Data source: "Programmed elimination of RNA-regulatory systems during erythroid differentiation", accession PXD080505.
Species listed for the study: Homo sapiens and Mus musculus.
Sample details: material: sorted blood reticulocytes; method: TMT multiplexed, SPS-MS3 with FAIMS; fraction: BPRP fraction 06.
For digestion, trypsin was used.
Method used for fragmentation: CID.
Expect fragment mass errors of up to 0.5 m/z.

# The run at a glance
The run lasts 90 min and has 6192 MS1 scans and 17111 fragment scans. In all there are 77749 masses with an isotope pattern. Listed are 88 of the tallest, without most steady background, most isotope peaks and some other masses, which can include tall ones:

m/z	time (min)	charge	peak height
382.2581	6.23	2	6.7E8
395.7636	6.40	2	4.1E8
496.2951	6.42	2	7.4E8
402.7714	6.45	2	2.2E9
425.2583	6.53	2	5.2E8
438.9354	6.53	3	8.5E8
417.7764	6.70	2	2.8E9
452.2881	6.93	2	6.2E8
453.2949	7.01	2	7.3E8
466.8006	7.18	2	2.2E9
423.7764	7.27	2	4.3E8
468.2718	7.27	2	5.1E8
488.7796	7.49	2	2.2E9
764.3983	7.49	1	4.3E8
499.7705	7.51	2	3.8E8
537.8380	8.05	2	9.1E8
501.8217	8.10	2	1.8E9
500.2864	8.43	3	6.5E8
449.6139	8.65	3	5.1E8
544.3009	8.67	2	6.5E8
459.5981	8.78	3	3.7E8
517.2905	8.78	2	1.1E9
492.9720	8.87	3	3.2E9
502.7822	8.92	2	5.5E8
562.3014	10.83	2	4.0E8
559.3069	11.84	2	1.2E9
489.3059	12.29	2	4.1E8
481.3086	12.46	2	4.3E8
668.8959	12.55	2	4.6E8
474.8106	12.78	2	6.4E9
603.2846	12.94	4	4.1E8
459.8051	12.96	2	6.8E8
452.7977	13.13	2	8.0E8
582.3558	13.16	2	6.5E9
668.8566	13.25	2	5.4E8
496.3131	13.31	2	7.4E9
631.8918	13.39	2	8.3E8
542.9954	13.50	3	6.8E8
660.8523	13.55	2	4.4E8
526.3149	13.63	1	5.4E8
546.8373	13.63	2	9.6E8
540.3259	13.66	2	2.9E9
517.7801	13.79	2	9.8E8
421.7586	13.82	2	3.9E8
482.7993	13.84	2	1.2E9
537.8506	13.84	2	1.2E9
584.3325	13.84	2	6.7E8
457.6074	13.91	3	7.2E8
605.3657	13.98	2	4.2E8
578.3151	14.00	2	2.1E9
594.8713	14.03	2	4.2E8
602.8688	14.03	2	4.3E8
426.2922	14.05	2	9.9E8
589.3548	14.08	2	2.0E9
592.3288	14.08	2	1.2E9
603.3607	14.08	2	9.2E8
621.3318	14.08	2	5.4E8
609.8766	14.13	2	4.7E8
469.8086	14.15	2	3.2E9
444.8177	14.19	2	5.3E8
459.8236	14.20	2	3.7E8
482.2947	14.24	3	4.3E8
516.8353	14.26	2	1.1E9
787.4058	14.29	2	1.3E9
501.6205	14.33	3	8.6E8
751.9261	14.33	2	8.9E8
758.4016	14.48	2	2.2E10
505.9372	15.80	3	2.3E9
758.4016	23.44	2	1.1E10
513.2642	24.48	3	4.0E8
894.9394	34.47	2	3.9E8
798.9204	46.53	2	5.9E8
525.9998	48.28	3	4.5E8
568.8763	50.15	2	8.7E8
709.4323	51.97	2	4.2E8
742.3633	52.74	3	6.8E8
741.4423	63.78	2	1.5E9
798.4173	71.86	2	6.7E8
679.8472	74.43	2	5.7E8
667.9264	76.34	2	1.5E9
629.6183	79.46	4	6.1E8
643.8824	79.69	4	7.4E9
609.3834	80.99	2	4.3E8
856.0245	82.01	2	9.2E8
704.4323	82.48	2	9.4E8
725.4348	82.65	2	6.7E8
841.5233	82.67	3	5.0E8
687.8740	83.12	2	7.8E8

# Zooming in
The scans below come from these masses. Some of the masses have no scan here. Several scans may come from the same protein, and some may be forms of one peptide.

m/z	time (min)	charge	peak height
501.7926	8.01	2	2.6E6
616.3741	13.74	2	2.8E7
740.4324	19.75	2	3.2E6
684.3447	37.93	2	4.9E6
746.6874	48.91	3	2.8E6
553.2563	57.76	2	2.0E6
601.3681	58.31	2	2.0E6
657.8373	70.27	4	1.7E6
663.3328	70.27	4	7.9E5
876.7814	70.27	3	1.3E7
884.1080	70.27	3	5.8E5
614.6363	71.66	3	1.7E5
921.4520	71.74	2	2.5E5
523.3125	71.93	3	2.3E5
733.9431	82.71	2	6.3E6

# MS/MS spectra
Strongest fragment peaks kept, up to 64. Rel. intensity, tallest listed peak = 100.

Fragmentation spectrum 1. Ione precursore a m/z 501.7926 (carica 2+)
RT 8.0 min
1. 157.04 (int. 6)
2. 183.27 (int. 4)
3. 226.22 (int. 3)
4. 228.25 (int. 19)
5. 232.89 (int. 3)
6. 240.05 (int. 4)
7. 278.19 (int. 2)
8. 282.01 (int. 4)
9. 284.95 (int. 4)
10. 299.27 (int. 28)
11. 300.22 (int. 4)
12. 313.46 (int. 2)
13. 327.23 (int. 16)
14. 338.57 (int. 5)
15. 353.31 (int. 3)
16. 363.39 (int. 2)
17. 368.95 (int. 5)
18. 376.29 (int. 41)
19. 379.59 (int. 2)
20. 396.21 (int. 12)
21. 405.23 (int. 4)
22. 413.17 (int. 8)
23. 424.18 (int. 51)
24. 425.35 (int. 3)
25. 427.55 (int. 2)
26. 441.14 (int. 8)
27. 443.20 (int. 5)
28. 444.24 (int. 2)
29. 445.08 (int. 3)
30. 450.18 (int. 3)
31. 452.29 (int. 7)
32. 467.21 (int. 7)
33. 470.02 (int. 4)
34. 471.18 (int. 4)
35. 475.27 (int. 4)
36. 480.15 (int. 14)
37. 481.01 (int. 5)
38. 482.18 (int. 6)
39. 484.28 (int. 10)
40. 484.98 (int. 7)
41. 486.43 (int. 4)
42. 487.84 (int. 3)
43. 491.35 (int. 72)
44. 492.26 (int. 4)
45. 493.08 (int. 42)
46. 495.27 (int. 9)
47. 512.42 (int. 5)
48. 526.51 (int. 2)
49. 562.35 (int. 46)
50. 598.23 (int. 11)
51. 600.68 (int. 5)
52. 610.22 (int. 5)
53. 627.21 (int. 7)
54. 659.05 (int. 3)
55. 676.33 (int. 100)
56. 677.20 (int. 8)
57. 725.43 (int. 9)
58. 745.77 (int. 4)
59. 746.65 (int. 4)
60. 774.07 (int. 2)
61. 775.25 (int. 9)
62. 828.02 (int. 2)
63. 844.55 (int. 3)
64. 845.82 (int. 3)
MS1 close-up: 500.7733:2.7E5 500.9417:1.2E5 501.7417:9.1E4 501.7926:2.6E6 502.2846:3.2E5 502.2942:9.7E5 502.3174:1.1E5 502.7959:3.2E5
Possible peptides:
1. VGAVNADK(+229.16), 0.99
From: Protein disulfide-isomerase A6 (Pdia6, Q922R8)
Annotation: 676.33 (y4), 491.35 (y2), 424.18 (y6++ or b5-NH3), 562.35 (y3), 493.08 (prec-H2O++), 376.29 (y1), 299.27 (a4), 228.25 (b3), 327.23 (b4), 484.28 (a6), 775.25 (y5), 495.27 (b6-NH3), 413.17 (a5), 677.20 (y4 M+1), 441.14 (b5), 627.21 (b7), 157.04 (b2), 610.22 (b7-NH3), 492.26 (y2 M+1)

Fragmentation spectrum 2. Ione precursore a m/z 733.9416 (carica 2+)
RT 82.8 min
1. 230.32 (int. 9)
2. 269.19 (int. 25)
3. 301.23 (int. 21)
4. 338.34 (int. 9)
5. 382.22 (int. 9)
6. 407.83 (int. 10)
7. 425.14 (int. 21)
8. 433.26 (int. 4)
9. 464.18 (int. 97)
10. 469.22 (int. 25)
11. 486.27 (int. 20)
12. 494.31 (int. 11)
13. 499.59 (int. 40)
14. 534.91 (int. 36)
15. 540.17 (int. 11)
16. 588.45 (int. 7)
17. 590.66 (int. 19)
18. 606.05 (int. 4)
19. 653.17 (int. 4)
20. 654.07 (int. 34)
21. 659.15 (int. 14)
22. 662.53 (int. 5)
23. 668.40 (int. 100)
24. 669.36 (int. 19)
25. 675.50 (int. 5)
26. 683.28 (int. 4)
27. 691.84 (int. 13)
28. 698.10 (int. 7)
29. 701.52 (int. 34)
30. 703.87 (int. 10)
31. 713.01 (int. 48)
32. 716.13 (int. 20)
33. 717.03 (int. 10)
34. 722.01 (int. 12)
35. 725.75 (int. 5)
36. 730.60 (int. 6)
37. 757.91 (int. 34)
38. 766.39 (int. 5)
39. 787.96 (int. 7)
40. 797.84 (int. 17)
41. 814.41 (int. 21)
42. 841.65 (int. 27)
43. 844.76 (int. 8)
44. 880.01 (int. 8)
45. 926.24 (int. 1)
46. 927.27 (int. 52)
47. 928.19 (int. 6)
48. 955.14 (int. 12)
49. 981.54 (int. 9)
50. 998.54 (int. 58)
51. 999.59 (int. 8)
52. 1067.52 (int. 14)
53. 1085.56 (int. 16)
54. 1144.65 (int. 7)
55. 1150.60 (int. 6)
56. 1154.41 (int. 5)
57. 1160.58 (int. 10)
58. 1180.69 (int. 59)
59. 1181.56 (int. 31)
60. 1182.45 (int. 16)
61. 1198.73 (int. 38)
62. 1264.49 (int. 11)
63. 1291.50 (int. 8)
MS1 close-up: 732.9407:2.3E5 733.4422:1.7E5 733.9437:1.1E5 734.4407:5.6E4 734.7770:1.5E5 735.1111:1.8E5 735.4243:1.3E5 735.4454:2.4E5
Possible peptides:
1. (+229.16)-SPSSLLIASLHL, 0.99
From: Protein FAM91A1 (Fam91a1, Q3UVG3)
Annotation: 668.40 (b11++), 1180.69 (b10-H2O), 998.54 (b8), 1198.73 (b10), 701.52 (b5), 1181.56 (b10-H2O M+1), 269.19 (y2), 469.22 (y4), 814.41 (b6), 1085.56 (b9), 1067.52 (b9-H2O), 540.17 (y5), 382.22 (y3), 999.59 (b8 M+1), 588.45 (b4), 1150.60 (y11), 766.39 (y7), 683.28 (b5-H2O)

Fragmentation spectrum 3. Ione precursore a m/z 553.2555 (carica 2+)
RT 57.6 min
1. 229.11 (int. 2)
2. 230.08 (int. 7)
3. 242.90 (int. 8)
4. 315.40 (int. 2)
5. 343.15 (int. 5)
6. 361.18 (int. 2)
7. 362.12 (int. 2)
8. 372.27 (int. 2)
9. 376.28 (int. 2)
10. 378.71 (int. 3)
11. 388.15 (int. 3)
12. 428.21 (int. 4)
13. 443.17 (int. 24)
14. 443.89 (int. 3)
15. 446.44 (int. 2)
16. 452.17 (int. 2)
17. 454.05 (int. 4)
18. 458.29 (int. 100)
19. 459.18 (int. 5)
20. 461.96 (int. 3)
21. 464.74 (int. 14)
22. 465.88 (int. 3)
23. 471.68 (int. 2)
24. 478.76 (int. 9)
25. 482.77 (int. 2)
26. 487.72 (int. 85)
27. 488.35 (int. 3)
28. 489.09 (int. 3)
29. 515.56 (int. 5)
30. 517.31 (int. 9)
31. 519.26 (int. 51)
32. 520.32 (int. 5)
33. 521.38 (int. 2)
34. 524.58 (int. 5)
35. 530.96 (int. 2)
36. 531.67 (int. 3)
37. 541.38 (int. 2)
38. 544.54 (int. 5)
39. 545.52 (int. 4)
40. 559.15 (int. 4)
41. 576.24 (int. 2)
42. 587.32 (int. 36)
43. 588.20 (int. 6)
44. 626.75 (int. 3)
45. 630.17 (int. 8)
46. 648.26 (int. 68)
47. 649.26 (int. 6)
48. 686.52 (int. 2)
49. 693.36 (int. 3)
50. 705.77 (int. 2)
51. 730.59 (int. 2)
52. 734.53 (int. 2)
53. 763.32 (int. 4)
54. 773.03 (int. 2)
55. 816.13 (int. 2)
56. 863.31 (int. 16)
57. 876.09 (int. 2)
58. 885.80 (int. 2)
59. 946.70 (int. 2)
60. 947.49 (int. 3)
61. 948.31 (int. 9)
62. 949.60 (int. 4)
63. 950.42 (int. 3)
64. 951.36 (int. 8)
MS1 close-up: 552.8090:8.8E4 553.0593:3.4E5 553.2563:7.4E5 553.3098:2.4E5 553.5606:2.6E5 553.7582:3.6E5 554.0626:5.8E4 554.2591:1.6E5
Possible peptides:
1. (+229.16)-IDEFEAM + a sodium ion in place of a proton (+21.982 Da) (site open), 0.90
From: Radixin (Rdx, P26043) (or a close relative)
Annotation: 458.29 (b2), 648.26 (y5), 519.26 (y4), 587.32 (b3), 630.17 (y5-H2O), 649.26 (y5 M+1), 588.20 (b3 M+1), 459.18 (b2 M+1), 520.32 (y4 M+1), 763.32 (y6), 734.53 (b4)

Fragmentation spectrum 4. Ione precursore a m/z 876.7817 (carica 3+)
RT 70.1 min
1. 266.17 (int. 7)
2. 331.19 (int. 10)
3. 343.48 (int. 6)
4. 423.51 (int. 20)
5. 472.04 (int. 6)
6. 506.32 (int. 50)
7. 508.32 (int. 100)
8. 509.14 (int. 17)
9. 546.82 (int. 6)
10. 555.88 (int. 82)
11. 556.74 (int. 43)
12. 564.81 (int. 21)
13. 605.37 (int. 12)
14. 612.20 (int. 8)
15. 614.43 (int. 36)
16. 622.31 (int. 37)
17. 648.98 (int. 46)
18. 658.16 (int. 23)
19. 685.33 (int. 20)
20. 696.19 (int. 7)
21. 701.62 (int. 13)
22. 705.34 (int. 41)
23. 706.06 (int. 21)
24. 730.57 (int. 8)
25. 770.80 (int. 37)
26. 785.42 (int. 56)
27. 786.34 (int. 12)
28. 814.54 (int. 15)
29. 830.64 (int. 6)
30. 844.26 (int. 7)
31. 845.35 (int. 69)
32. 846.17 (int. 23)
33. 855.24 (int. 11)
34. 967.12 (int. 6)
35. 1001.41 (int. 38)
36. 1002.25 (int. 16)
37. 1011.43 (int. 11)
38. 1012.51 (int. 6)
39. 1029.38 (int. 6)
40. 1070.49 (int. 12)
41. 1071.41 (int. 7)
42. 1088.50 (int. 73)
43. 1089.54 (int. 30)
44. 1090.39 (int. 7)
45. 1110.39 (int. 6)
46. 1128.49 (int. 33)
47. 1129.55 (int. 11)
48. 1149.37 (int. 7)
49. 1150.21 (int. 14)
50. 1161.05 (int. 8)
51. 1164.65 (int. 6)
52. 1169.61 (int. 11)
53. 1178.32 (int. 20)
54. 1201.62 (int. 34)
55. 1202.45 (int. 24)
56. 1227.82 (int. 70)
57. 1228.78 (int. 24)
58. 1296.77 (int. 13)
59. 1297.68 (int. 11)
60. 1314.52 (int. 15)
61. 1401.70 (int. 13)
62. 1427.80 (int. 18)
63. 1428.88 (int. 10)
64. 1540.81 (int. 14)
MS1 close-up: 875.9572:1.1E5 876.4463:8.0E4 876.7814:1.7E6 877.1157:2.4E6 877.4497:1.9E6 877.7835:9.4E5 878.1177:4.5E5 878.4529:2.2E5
Possible peptides:
1. (+229.16)-TPEQC(+57.02)PSVVSLLSESYNPHVR, 0.99
From: 26S proteasome non-ATPase regulatory subunit 1 (Psmd1, Q3TXS7)
Annotation: 508.32 (y4), 1088.50 (y9), 1227.82 (b20++), 845.35 (b5), 785.42 (y6), 705.34 (b11-H2O++), 1001.41 (y8), 770.80 (b12++), 622.31 (y5), 614.43 (b9++), 1201.62 (y10), 1128.49 (b8), 1089.54 (y9 M+1), 1202.45 (y10 M+1), 846.17 (b5 M+1), 658.16 (y11++ or b10++), 564.81 (b8++), 1178.32 (b19++), 685.33 (b4), 1427.80 (b11), 509.14 (y4 M+1), 1002.25 (y8 M+1), 1314.52 (y11 or b10), 814.54 (b13++), 1540.81 (b12), 701.62 (y12++), 1401.70 (y12), 1070.49 (y9-H2O), 786.34 (y6 M+1), 1129.55 (b8 M+1), 1011.43 (b7-H2O), 1428.88 (b11 M+1), 331.19 (b1), 844.26 (y15++), 1071.41 (y9-H2O M+1), 1149.37 (y20++), 1110.39 (b8-H2O), 1029.38 (b7)

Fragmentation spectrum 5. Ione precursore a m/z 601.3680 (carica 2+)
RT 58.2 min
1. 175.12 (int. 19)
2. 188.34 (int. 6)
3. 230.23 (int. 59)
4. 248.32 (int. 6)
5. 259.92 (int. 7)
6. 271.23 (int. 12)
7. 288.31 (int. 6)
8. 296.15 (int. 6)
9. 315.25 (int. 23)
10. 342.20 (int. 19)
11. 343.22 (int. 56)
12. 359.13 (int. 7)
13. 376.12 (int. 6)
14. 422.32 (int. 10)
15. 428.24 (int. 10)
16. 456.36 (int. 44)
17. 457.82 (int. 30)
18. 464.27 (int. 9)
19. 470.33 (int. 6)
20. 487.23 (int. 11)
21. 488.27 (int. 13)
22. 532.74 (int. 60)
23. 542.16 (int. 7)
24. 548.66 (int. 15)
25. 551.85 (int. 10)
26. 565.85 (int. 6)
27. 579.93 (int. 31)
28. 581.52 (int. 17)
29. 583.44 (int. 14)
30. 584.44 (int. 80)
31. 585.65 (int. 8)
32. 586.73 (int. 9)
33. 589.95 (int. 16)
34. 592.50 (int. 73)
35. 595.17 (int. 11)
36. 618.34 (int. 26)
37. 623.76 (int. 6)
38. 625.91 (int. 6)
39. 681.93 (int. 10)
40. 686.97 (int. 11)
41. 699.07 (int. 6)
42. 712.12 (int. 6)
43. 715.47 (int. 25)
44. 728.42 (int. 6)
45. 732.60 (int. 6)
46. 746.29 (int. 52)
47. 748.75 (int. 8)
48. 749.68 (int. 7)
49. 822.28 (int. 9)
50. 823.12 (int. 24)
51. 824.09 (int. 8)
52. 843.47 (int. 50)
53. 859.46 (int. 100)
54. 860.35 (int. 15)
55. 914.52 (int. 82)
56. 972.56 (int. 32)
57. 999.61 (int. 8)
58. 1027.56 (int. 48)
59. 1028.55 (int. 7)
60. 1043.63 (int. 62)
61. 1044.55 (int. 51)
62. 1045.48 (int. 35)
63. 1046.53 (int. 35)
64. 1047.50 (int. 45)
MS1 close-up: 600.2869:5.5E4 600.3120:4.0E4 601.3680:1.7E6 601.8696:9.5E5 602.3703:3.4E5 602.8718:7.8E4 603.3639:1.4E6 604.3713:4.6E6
Possible peptides:
1. (+229.16)-LLQMQALR, 0.99
From: Focadhesin (Focad, A2AKG8)
Annotation: 859.46 (y7), 914.52 (b6), 584.44 (b3), 592.50 (prec-H2O++), 343.22 (b1), 746.29 (y6), 843.47 (b5), 1027.56 (b7), 456.36 (b2), 618.34 (y5), 715.47 (b4), 315.25 (a1), 342.20 (y3-NH3), 175.12 (y1), 860.35 (y7 M+1), 271.23 (y2-NH3), 487.23 (y4), 428.24 (a2), 999.61 (a7), 1028.55 (b7 M+1), 359.13 (y3), 728.42 (y6-H2O), 288.31 (y2), 470.33 (y4-NH3)

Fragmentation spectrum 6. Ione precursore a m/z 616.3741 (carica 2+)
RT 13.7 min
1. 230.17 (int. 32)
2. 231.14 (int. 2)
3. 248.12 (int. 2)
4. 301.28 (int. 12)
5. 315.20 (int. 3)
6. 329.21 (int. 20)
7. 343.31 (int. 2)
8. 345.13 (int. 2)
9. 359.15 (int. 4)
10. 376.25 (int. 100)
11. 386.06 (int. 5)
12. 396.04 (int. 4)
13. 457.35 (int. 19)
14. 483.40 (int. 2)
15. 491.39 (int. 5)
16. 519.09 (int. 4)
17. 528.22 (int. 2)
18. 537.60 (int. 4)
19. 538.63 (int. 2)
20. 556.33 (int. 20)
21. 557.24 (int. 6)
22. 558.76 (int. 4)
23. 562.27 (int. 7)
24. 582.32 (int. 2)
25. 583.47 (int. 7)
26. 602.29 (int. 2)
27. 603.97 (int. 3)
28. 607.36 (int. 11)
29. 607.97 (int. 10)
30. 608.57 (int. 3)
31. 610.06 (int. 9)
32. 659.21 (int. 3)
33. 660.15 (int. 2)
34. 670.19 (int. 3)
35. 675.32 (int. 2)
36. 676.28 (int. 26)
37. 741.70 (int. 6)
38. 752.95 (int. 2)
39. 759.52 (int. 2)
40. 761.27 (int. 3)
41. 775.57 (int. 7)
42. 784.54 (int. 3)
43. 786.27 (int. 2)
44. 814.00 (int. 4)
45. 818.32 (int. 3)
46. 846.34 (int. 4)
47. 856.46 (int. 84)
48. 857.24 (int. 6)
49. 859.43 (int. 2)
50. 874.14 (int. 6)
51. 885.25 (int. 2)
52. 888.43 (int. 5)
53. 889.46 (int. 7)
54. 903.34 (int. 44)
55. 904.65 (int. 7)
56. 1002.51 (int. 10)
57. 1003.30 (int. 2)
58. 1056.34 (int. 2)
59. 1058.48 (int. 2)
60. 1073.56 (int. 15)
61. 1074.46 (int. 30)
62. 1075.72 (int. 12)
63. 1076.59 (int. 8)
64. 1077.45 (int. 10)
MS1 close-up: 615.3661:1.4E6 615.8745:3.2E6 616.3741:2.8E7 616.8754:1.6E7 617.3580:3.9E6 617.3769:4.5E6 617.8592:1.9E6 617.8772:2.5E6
Against scan 1, this peptide measures about 229.16 Da heavier. The peaks in common include that scan's y1, y2, y3, y4 and y5. Moved by the same mass: scan 1's b2 to 386.06, b3 to 457.35, b4 to 556.33, b5 to 670.19, b7 to 856.46.
Possible peptides:
1. (+229.16)-VGAVNADK(+229.16), 0.99
From: Protein disulfide-isomerase A6 (Pdia6, Q922R8)
Annotation: 376.25 (y1), 856.46 (b7), 903.34 (y7), 676.28 (y4), 556.33 (b4), 329.21 (b1), 457.35 (b3), 301.28 (a1), 607.36 (prec-H2O++), 562.27 (y3), 775.57 (y5), 557.24 (b4 M+1), 491.39 (y2), 386.06 (b2), 846.34 (y6), 359.15 (y1-NH3), 670.19 (b5)

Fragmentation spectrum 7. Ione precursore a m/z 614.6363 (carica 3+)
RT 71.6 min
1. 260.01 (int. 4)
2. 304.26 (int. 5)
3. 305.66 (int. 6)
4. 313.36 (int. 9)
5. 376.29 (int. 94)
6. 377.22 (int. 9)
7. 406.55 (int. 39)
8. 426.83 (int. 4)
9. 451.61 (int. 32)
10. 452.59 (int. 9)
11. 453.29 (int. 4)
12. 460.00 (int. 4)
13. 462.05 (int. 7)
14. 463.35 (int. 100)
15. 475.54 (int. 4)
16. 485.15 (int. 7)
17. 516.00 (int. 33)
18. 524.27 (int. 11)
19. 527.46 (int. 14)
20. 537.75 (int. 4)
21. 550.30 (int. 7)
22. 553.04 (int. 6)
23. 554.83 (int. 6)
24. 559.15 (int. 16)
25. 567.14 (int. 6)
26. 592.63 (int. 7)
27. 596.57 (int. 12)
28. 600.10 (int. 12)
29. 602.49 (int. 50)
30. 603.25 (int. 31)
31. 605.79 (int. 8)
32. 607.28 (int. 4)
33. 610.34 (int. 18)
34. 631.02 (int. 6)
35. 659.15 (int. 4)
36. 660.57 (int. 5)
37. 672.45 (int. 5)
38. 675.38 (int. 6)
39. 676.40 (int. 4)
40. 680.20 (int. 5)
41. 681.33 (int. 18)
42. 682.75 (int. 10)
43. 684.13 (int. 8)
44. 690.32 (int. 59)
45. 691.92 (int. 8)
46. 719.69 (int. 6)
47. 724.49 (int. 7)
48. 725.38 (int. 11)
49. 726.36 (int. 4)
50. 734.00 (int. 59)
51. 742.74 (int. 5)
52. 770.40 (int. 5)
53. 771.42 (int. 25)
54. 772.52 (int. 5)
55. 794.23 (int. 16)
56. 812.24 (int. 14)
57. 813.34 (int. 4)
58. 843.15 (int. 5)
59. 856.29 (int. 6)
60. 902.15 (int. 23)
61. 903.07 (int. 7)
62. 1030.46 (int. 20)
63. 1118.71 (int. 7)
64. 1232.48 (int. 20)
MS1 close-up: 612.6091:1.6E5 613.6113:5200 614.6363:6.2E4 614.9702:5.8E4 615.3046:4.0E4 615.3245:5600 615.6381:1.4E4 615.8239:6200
Possible peptides:
1. (+229.16)-FFSC(+57.02)MQSDFSK(+229.16), 0.99
From: NAD-dependent protein deacetylase sirtuin-2 (Sirt2, Q8VDQ8)
Annotation: 463.35 (y2), 376.29 (y1), 690.32 (b9++), 734.00 (b10++), 406.55 (y5++), 516.00 (b6++), 451.61 (b5++), 771.42 (b4), 1030.46 (b6), 1232.48 (b8), 610.34 (y3), 681.33 (b9-H2O++), 559.15 (b7++), 527.46 (y7-H2O++), 725.38 (y4), 524.27 (b2), 550.30 (b7-H2O++), 305.66 (y3++), 772.52 (b4 M+1), 726.36 (y4 M+1)

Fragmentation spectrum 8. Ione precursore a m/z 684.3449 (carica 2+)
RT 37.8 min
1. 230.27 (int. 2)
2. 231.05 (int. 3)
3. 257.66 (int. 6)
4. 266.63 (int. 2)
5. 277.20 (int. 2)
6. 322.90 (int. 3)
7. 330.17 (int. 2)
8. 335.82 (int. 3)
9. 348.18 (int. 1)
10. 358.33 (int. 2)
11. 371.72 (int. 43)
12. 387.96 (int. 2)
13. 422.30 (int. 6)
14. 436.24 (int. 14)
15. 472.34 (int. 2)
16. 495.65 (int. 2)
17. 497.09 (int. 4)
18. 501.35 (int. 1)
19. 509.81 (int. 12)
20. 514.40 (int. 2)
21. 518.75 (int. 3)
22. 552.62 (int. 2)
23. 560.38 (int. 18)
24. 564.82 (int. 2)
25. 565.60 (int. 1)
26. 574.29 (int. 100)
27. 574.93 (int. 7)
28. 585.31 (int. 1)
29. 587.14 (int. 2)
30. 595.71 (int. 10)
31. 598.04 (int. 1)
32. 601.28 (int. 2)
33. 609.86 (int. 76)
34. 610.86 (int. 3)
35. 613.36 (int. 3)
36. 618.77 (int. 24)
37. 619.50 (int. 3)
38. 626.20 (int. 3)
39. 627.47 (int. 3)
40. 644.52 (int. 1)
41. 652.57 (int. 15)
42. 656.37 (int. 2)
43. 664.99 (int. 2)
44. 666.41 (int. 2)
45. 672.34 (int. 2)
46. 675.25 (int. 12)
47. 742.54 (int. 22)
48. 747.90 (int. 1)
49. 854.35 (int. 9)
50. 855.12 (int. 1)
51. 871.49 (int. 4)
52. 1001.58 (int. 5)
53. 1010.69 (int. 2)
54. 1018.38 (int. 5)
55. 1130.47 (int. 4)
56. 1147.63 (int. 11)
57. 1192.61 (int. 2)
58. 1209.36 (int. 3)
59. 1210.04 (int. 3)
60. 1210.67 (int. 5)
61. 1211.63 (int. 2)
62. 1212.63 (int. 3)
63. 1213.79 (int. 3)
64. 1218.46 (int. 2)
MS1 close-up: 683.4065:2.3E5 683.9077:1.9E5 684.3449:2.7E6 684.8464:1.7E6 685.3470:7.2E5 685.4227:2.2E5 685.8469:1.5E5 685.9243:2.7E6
Possible peptides:
1. (+229.16)-QRIDEFEAM, 0.99
From: Radixin (Rdx, P26043) (or a close relative)
Annotation: 574.29 (b7++), 609.86 (b8++), 371.72 (b4++), 742.54 (b4), 436.24 (b5++), 675.25 (prec-H2O++), 509.81 (b6++), 1147.63 (b7), 854.35 (y7), 1018.38 (b6), 1001.58 (b6-NH3), 1130.47 (b7-NH3), 871.49 (b5), 626.20 (y5), 627.47 (b3), 1218.46 (b8), 358.33 (b1), 330.17 (a1)

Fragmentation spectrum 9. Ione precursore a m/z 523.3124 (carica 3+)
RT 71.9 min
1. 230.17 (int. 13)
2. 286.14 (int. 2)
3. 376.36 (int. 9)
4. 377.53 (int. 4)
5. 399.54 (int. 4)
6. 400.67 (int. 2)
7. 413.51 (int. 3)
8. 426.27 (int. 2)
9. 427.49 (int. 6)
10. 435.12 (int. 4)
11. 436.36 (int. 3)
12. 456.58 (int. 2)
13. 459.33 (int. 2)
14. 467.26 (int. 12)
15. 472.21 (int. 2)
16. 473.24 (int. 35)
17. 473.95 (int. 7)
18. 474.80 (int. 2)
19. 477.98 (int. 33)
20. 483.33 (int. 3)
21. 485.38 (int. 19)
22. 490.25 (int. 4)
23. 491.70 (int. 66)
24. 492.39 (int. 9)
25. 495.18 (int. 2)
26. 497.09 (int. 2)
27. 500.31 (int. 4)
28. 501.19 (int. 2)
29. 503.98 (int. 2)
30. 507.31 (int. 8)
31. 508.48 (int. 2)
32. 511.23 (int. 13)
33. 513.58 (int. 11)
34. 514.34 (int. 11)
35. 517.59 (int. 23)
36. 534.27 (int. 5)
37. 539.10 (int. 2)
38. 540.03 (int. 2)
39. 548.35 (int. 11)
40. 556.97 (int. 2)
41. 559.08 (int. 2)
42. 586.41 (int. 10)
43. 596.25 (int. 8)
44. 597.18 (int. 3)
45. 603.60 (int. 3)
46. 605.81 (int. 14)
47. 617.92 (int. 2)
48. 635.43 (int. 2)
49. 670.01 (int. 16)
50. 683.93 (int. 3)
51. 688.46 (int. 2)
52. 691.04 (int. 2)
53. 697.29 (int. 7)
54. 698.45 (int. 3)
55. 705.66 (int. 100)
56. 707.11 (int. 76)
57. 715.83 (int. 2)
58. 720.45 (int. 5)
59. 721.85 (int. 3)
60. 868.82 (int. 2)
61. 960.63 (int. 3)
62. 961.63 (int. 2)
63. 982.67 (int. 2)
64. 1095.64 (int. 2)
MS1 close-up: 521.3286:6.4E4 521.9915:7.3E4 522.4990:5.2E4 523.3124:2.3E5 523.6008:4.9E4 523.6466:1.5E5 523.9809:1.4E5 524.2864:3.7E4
Possible peptides:
1. (+229.16)-FLLNNEIPK(+229.16) and a sodium ion in place of a proton (+21.982 Da), position not fixed by the fragments, 0.90
From: Caspase-8 (Casp8, O89110)
Annotation: 491.70 (b6++), 473.24 (y2), 517.59 (prec-H2O+++), 548.35 (b7++), 586.41 (y3), 376.36 (y1), 596.25 (y8++), 490.25 (b2), 603.60 (b3), 426.27 (y5++), 1095.64 (b7)

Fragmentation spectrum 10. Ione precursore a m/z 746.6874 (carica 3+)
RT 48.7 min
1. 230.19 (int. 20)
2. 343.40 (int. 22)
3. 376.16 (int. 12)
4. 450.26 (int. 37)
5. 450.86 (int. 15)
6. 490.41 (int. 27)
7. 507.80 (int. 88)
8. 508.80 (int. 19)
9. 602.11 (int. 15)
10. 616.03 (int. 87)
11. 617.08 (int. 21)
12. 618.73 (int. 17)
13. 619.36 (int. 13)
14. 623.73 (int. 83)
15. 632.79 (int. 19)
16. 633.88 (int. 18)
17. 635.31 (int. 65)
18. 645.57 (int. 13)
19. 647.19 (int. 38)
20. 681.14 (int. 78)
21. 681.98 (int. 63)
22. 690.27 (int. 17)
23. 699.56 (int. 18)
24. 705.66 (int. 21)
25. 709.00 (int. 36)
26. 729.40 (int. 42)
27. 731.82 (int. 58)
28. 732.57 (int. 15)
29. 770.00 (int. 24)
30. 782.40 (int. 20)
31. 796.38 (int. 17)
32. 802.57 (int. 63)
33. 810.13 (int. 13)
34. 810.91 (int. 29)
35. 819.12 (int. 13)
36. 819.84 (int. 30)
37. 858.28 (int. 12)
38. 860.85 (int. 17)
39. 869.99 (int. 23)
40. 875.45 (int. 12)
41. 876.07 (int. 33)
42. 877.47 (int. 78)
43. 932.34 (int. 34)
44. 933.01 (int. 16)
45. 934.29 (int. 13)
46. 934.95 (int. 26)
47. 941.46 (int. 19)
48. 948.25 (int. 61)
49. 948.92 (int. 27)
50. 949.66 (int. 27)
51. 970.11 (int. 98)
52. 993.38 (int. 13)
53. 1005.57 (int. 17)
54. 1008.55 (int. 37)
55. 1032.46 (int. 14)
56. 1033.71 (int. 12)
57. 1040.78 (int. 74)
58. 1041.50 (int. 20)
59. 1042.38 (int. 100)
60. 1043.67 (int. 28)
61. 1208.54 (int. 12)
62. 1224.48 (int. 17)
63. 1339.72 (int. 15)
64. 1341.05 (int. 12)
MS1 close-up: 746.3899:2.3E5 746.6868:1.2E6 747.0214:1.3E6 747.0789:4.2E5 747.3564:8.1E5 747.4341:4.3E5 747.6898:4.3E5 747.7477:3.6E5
Possible peptides:
1. (+229.16)-IYEFPETDDEEENK(+229.16) with a sodium ion in place of a proton (+21.982 Da); the site is not settled, 0.90
From: Septin-7 (Septin7, O55131)
Annotation: 507.80 (y6++), 616.03 (y8++), 635.31 (b3), 802.57 (y11++), 948.25 (y13++), 1008.55 (b6), 450.26 (y5++), 932.34 (b13++), 490.41 (y2), 343.40 (b1), 782.40 (b4), 1224.48 (b8), 1339.72 (b9), 619.36 (y3), 376.16 (y1)

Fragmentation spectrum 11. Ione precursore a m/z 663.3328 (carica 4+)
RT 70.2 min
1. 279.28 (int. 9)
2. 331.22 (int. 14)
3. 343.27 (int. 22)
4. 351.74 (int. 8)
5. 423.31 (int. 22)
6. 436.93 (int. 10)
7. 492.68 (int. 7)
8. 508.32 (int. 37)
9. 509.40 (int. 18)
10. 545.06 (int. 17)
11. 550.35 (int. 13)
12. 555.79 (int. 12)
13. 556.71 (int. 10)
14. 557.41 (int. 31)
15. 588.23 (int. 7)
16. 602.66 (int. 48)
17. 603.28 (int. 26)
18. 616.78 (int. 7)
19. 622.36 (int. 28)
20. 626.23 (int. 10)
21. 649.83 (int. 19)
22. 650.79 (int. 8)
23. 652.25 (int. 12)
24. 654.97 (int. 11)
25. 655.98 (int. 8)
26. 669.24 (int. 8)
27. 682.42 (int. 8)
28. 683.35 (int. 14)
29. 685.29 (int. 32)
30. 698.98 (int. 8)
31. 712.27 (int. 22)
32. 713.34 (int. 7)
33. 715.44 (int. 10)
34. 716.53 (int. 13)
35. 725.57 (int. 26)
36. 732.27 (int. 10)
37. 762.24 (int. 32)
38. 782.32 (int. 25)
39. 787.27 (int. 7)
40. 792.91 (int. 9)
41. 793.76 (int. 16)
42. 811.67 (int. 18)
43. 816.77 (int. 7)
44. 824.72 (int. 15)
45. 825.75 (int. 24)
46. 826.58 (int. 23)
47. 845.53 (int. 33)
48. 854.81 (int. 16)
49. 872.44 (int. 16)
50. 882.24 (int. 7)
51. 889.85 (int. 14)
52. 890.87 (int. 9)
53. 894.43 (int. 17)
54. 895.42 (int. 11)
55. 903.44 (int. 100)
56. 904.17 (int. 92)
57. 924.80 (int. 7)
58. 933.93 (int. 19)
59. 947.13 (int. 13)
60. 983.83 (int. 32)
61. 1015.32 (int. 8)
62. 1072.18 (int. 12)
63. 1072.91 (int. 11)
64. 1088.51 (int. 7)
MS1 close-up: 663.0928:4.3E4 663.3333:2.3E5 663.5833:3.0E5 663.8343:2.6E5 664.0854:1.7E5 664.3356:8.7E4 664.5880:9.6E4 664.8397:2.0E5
Compared with scan 4, the neutral mass is about 21.98 Da heavier. The peaks in common include scan 4's b1, b4, b5, y4 and y5. Moved by the same mass, divided by the ion's charge: that scan's y12++ to 712.27, y15++ to 854.81.
Possible peptides:
1. (+229.16)-TPEQC(+57.02)PSVVSLLSESYNPHVR, carrying a sodium ion in place of a proton (+21.982 Da) at an undetermined site, 0.90
From: 26S proteasome non-ATPase regulatory subunit 1 (Psmd1, Q3TXS7)
Annotation: 903.44 (y16++), 602.66 (y16+++), 508.32 (y4), 845.53 (b5), 983.83 (y17++), 762.24 (y13++), 685.29 (b4), 557.41 (b3), 622.36 (y5), 712.27 (y12++), 933.93 (b15++), 811.67 (y14++), 854.81 (y15++), 872.44 (y7), 331.22 (b1), 889.85 (b14++), 1072.18 (b17++), 436.93 (y7++), 669.24 (y11++), 1015.32 (b16++), 698.98 (y18+++)

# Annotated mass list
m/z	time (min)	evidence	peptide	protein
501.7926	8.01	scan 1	VGAVNADK(+229.16)	Pdia6
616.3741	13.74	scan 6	(+229.16)-VGAVNADK(+229.16)	Pdia6
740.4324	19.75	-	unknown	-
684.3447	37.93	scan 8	(+229.16)-QRIDEFEAM	Rdx (or a close relative)
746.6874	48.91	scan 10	(+229.16)-IYEFPETDDEEENK(+229.16) plus a sodium ion in place of a proton (+21.982 Da), site not determined	Septin7
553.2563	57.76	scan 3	(+229.16)-IDEFEAM + a sodium ion in place of a proton (+21.982 Da) (site open)	Rdx (or a close relative)
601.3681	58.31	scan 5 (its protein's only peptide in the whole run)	(+229.16)-LLQMQALR	Focad (rests on one peptide)
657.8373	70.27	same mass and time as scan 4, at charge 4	(+229.16)-TPEQC(+57.02)PSVVSLLSESYNPHVR	Psmd1
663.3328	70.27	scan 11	(+229.16)-TPEQC(+57.02)PSVVSLLSESYNPHVR plus a sodium ion in place of a proton (+21.982 Da), site not determined	Psmd1
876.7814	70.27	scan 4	(+229.16)-TPEQC(+57.02)PSVVSLLSESYNPHVR	Psmd1
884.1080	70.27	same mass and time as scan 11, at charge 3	(+229.16)-TPEQC(+57.02)PSVVSLLSESYNPHVR with a sodium ion in place of a proton (+21.982 Da) (unlocalised)	Psmd1
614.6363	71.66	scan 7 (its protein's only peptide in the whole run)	(+229.16)-FFSC(+57.02)MQSDFSK(+229.16)	Sirt2 (rests on one peptide)
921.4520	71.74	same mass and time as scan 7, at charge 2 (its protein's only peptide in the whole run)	(+229.16)-FFSC(+57.02)MQSDFSK(+229.16)	Sirt2 (rests on one peptide)
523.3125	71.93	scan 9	(+229.16)-FLLNNEIPK(+229.16) with a sodium ion in place of a proton (+21.982 Da) (unlocalised)	Casp8
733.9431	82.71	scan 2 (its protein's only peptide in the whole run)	(+229.16)-SPSSLLIASLHL	Fam91a1 (rests on one peptide)

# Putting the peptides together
- Scans 3 and 8: 2 peptides of Radixin (Rdx, P26043). These scans cover residues 575-583 of its 583 residues. Each could also come from a close relative.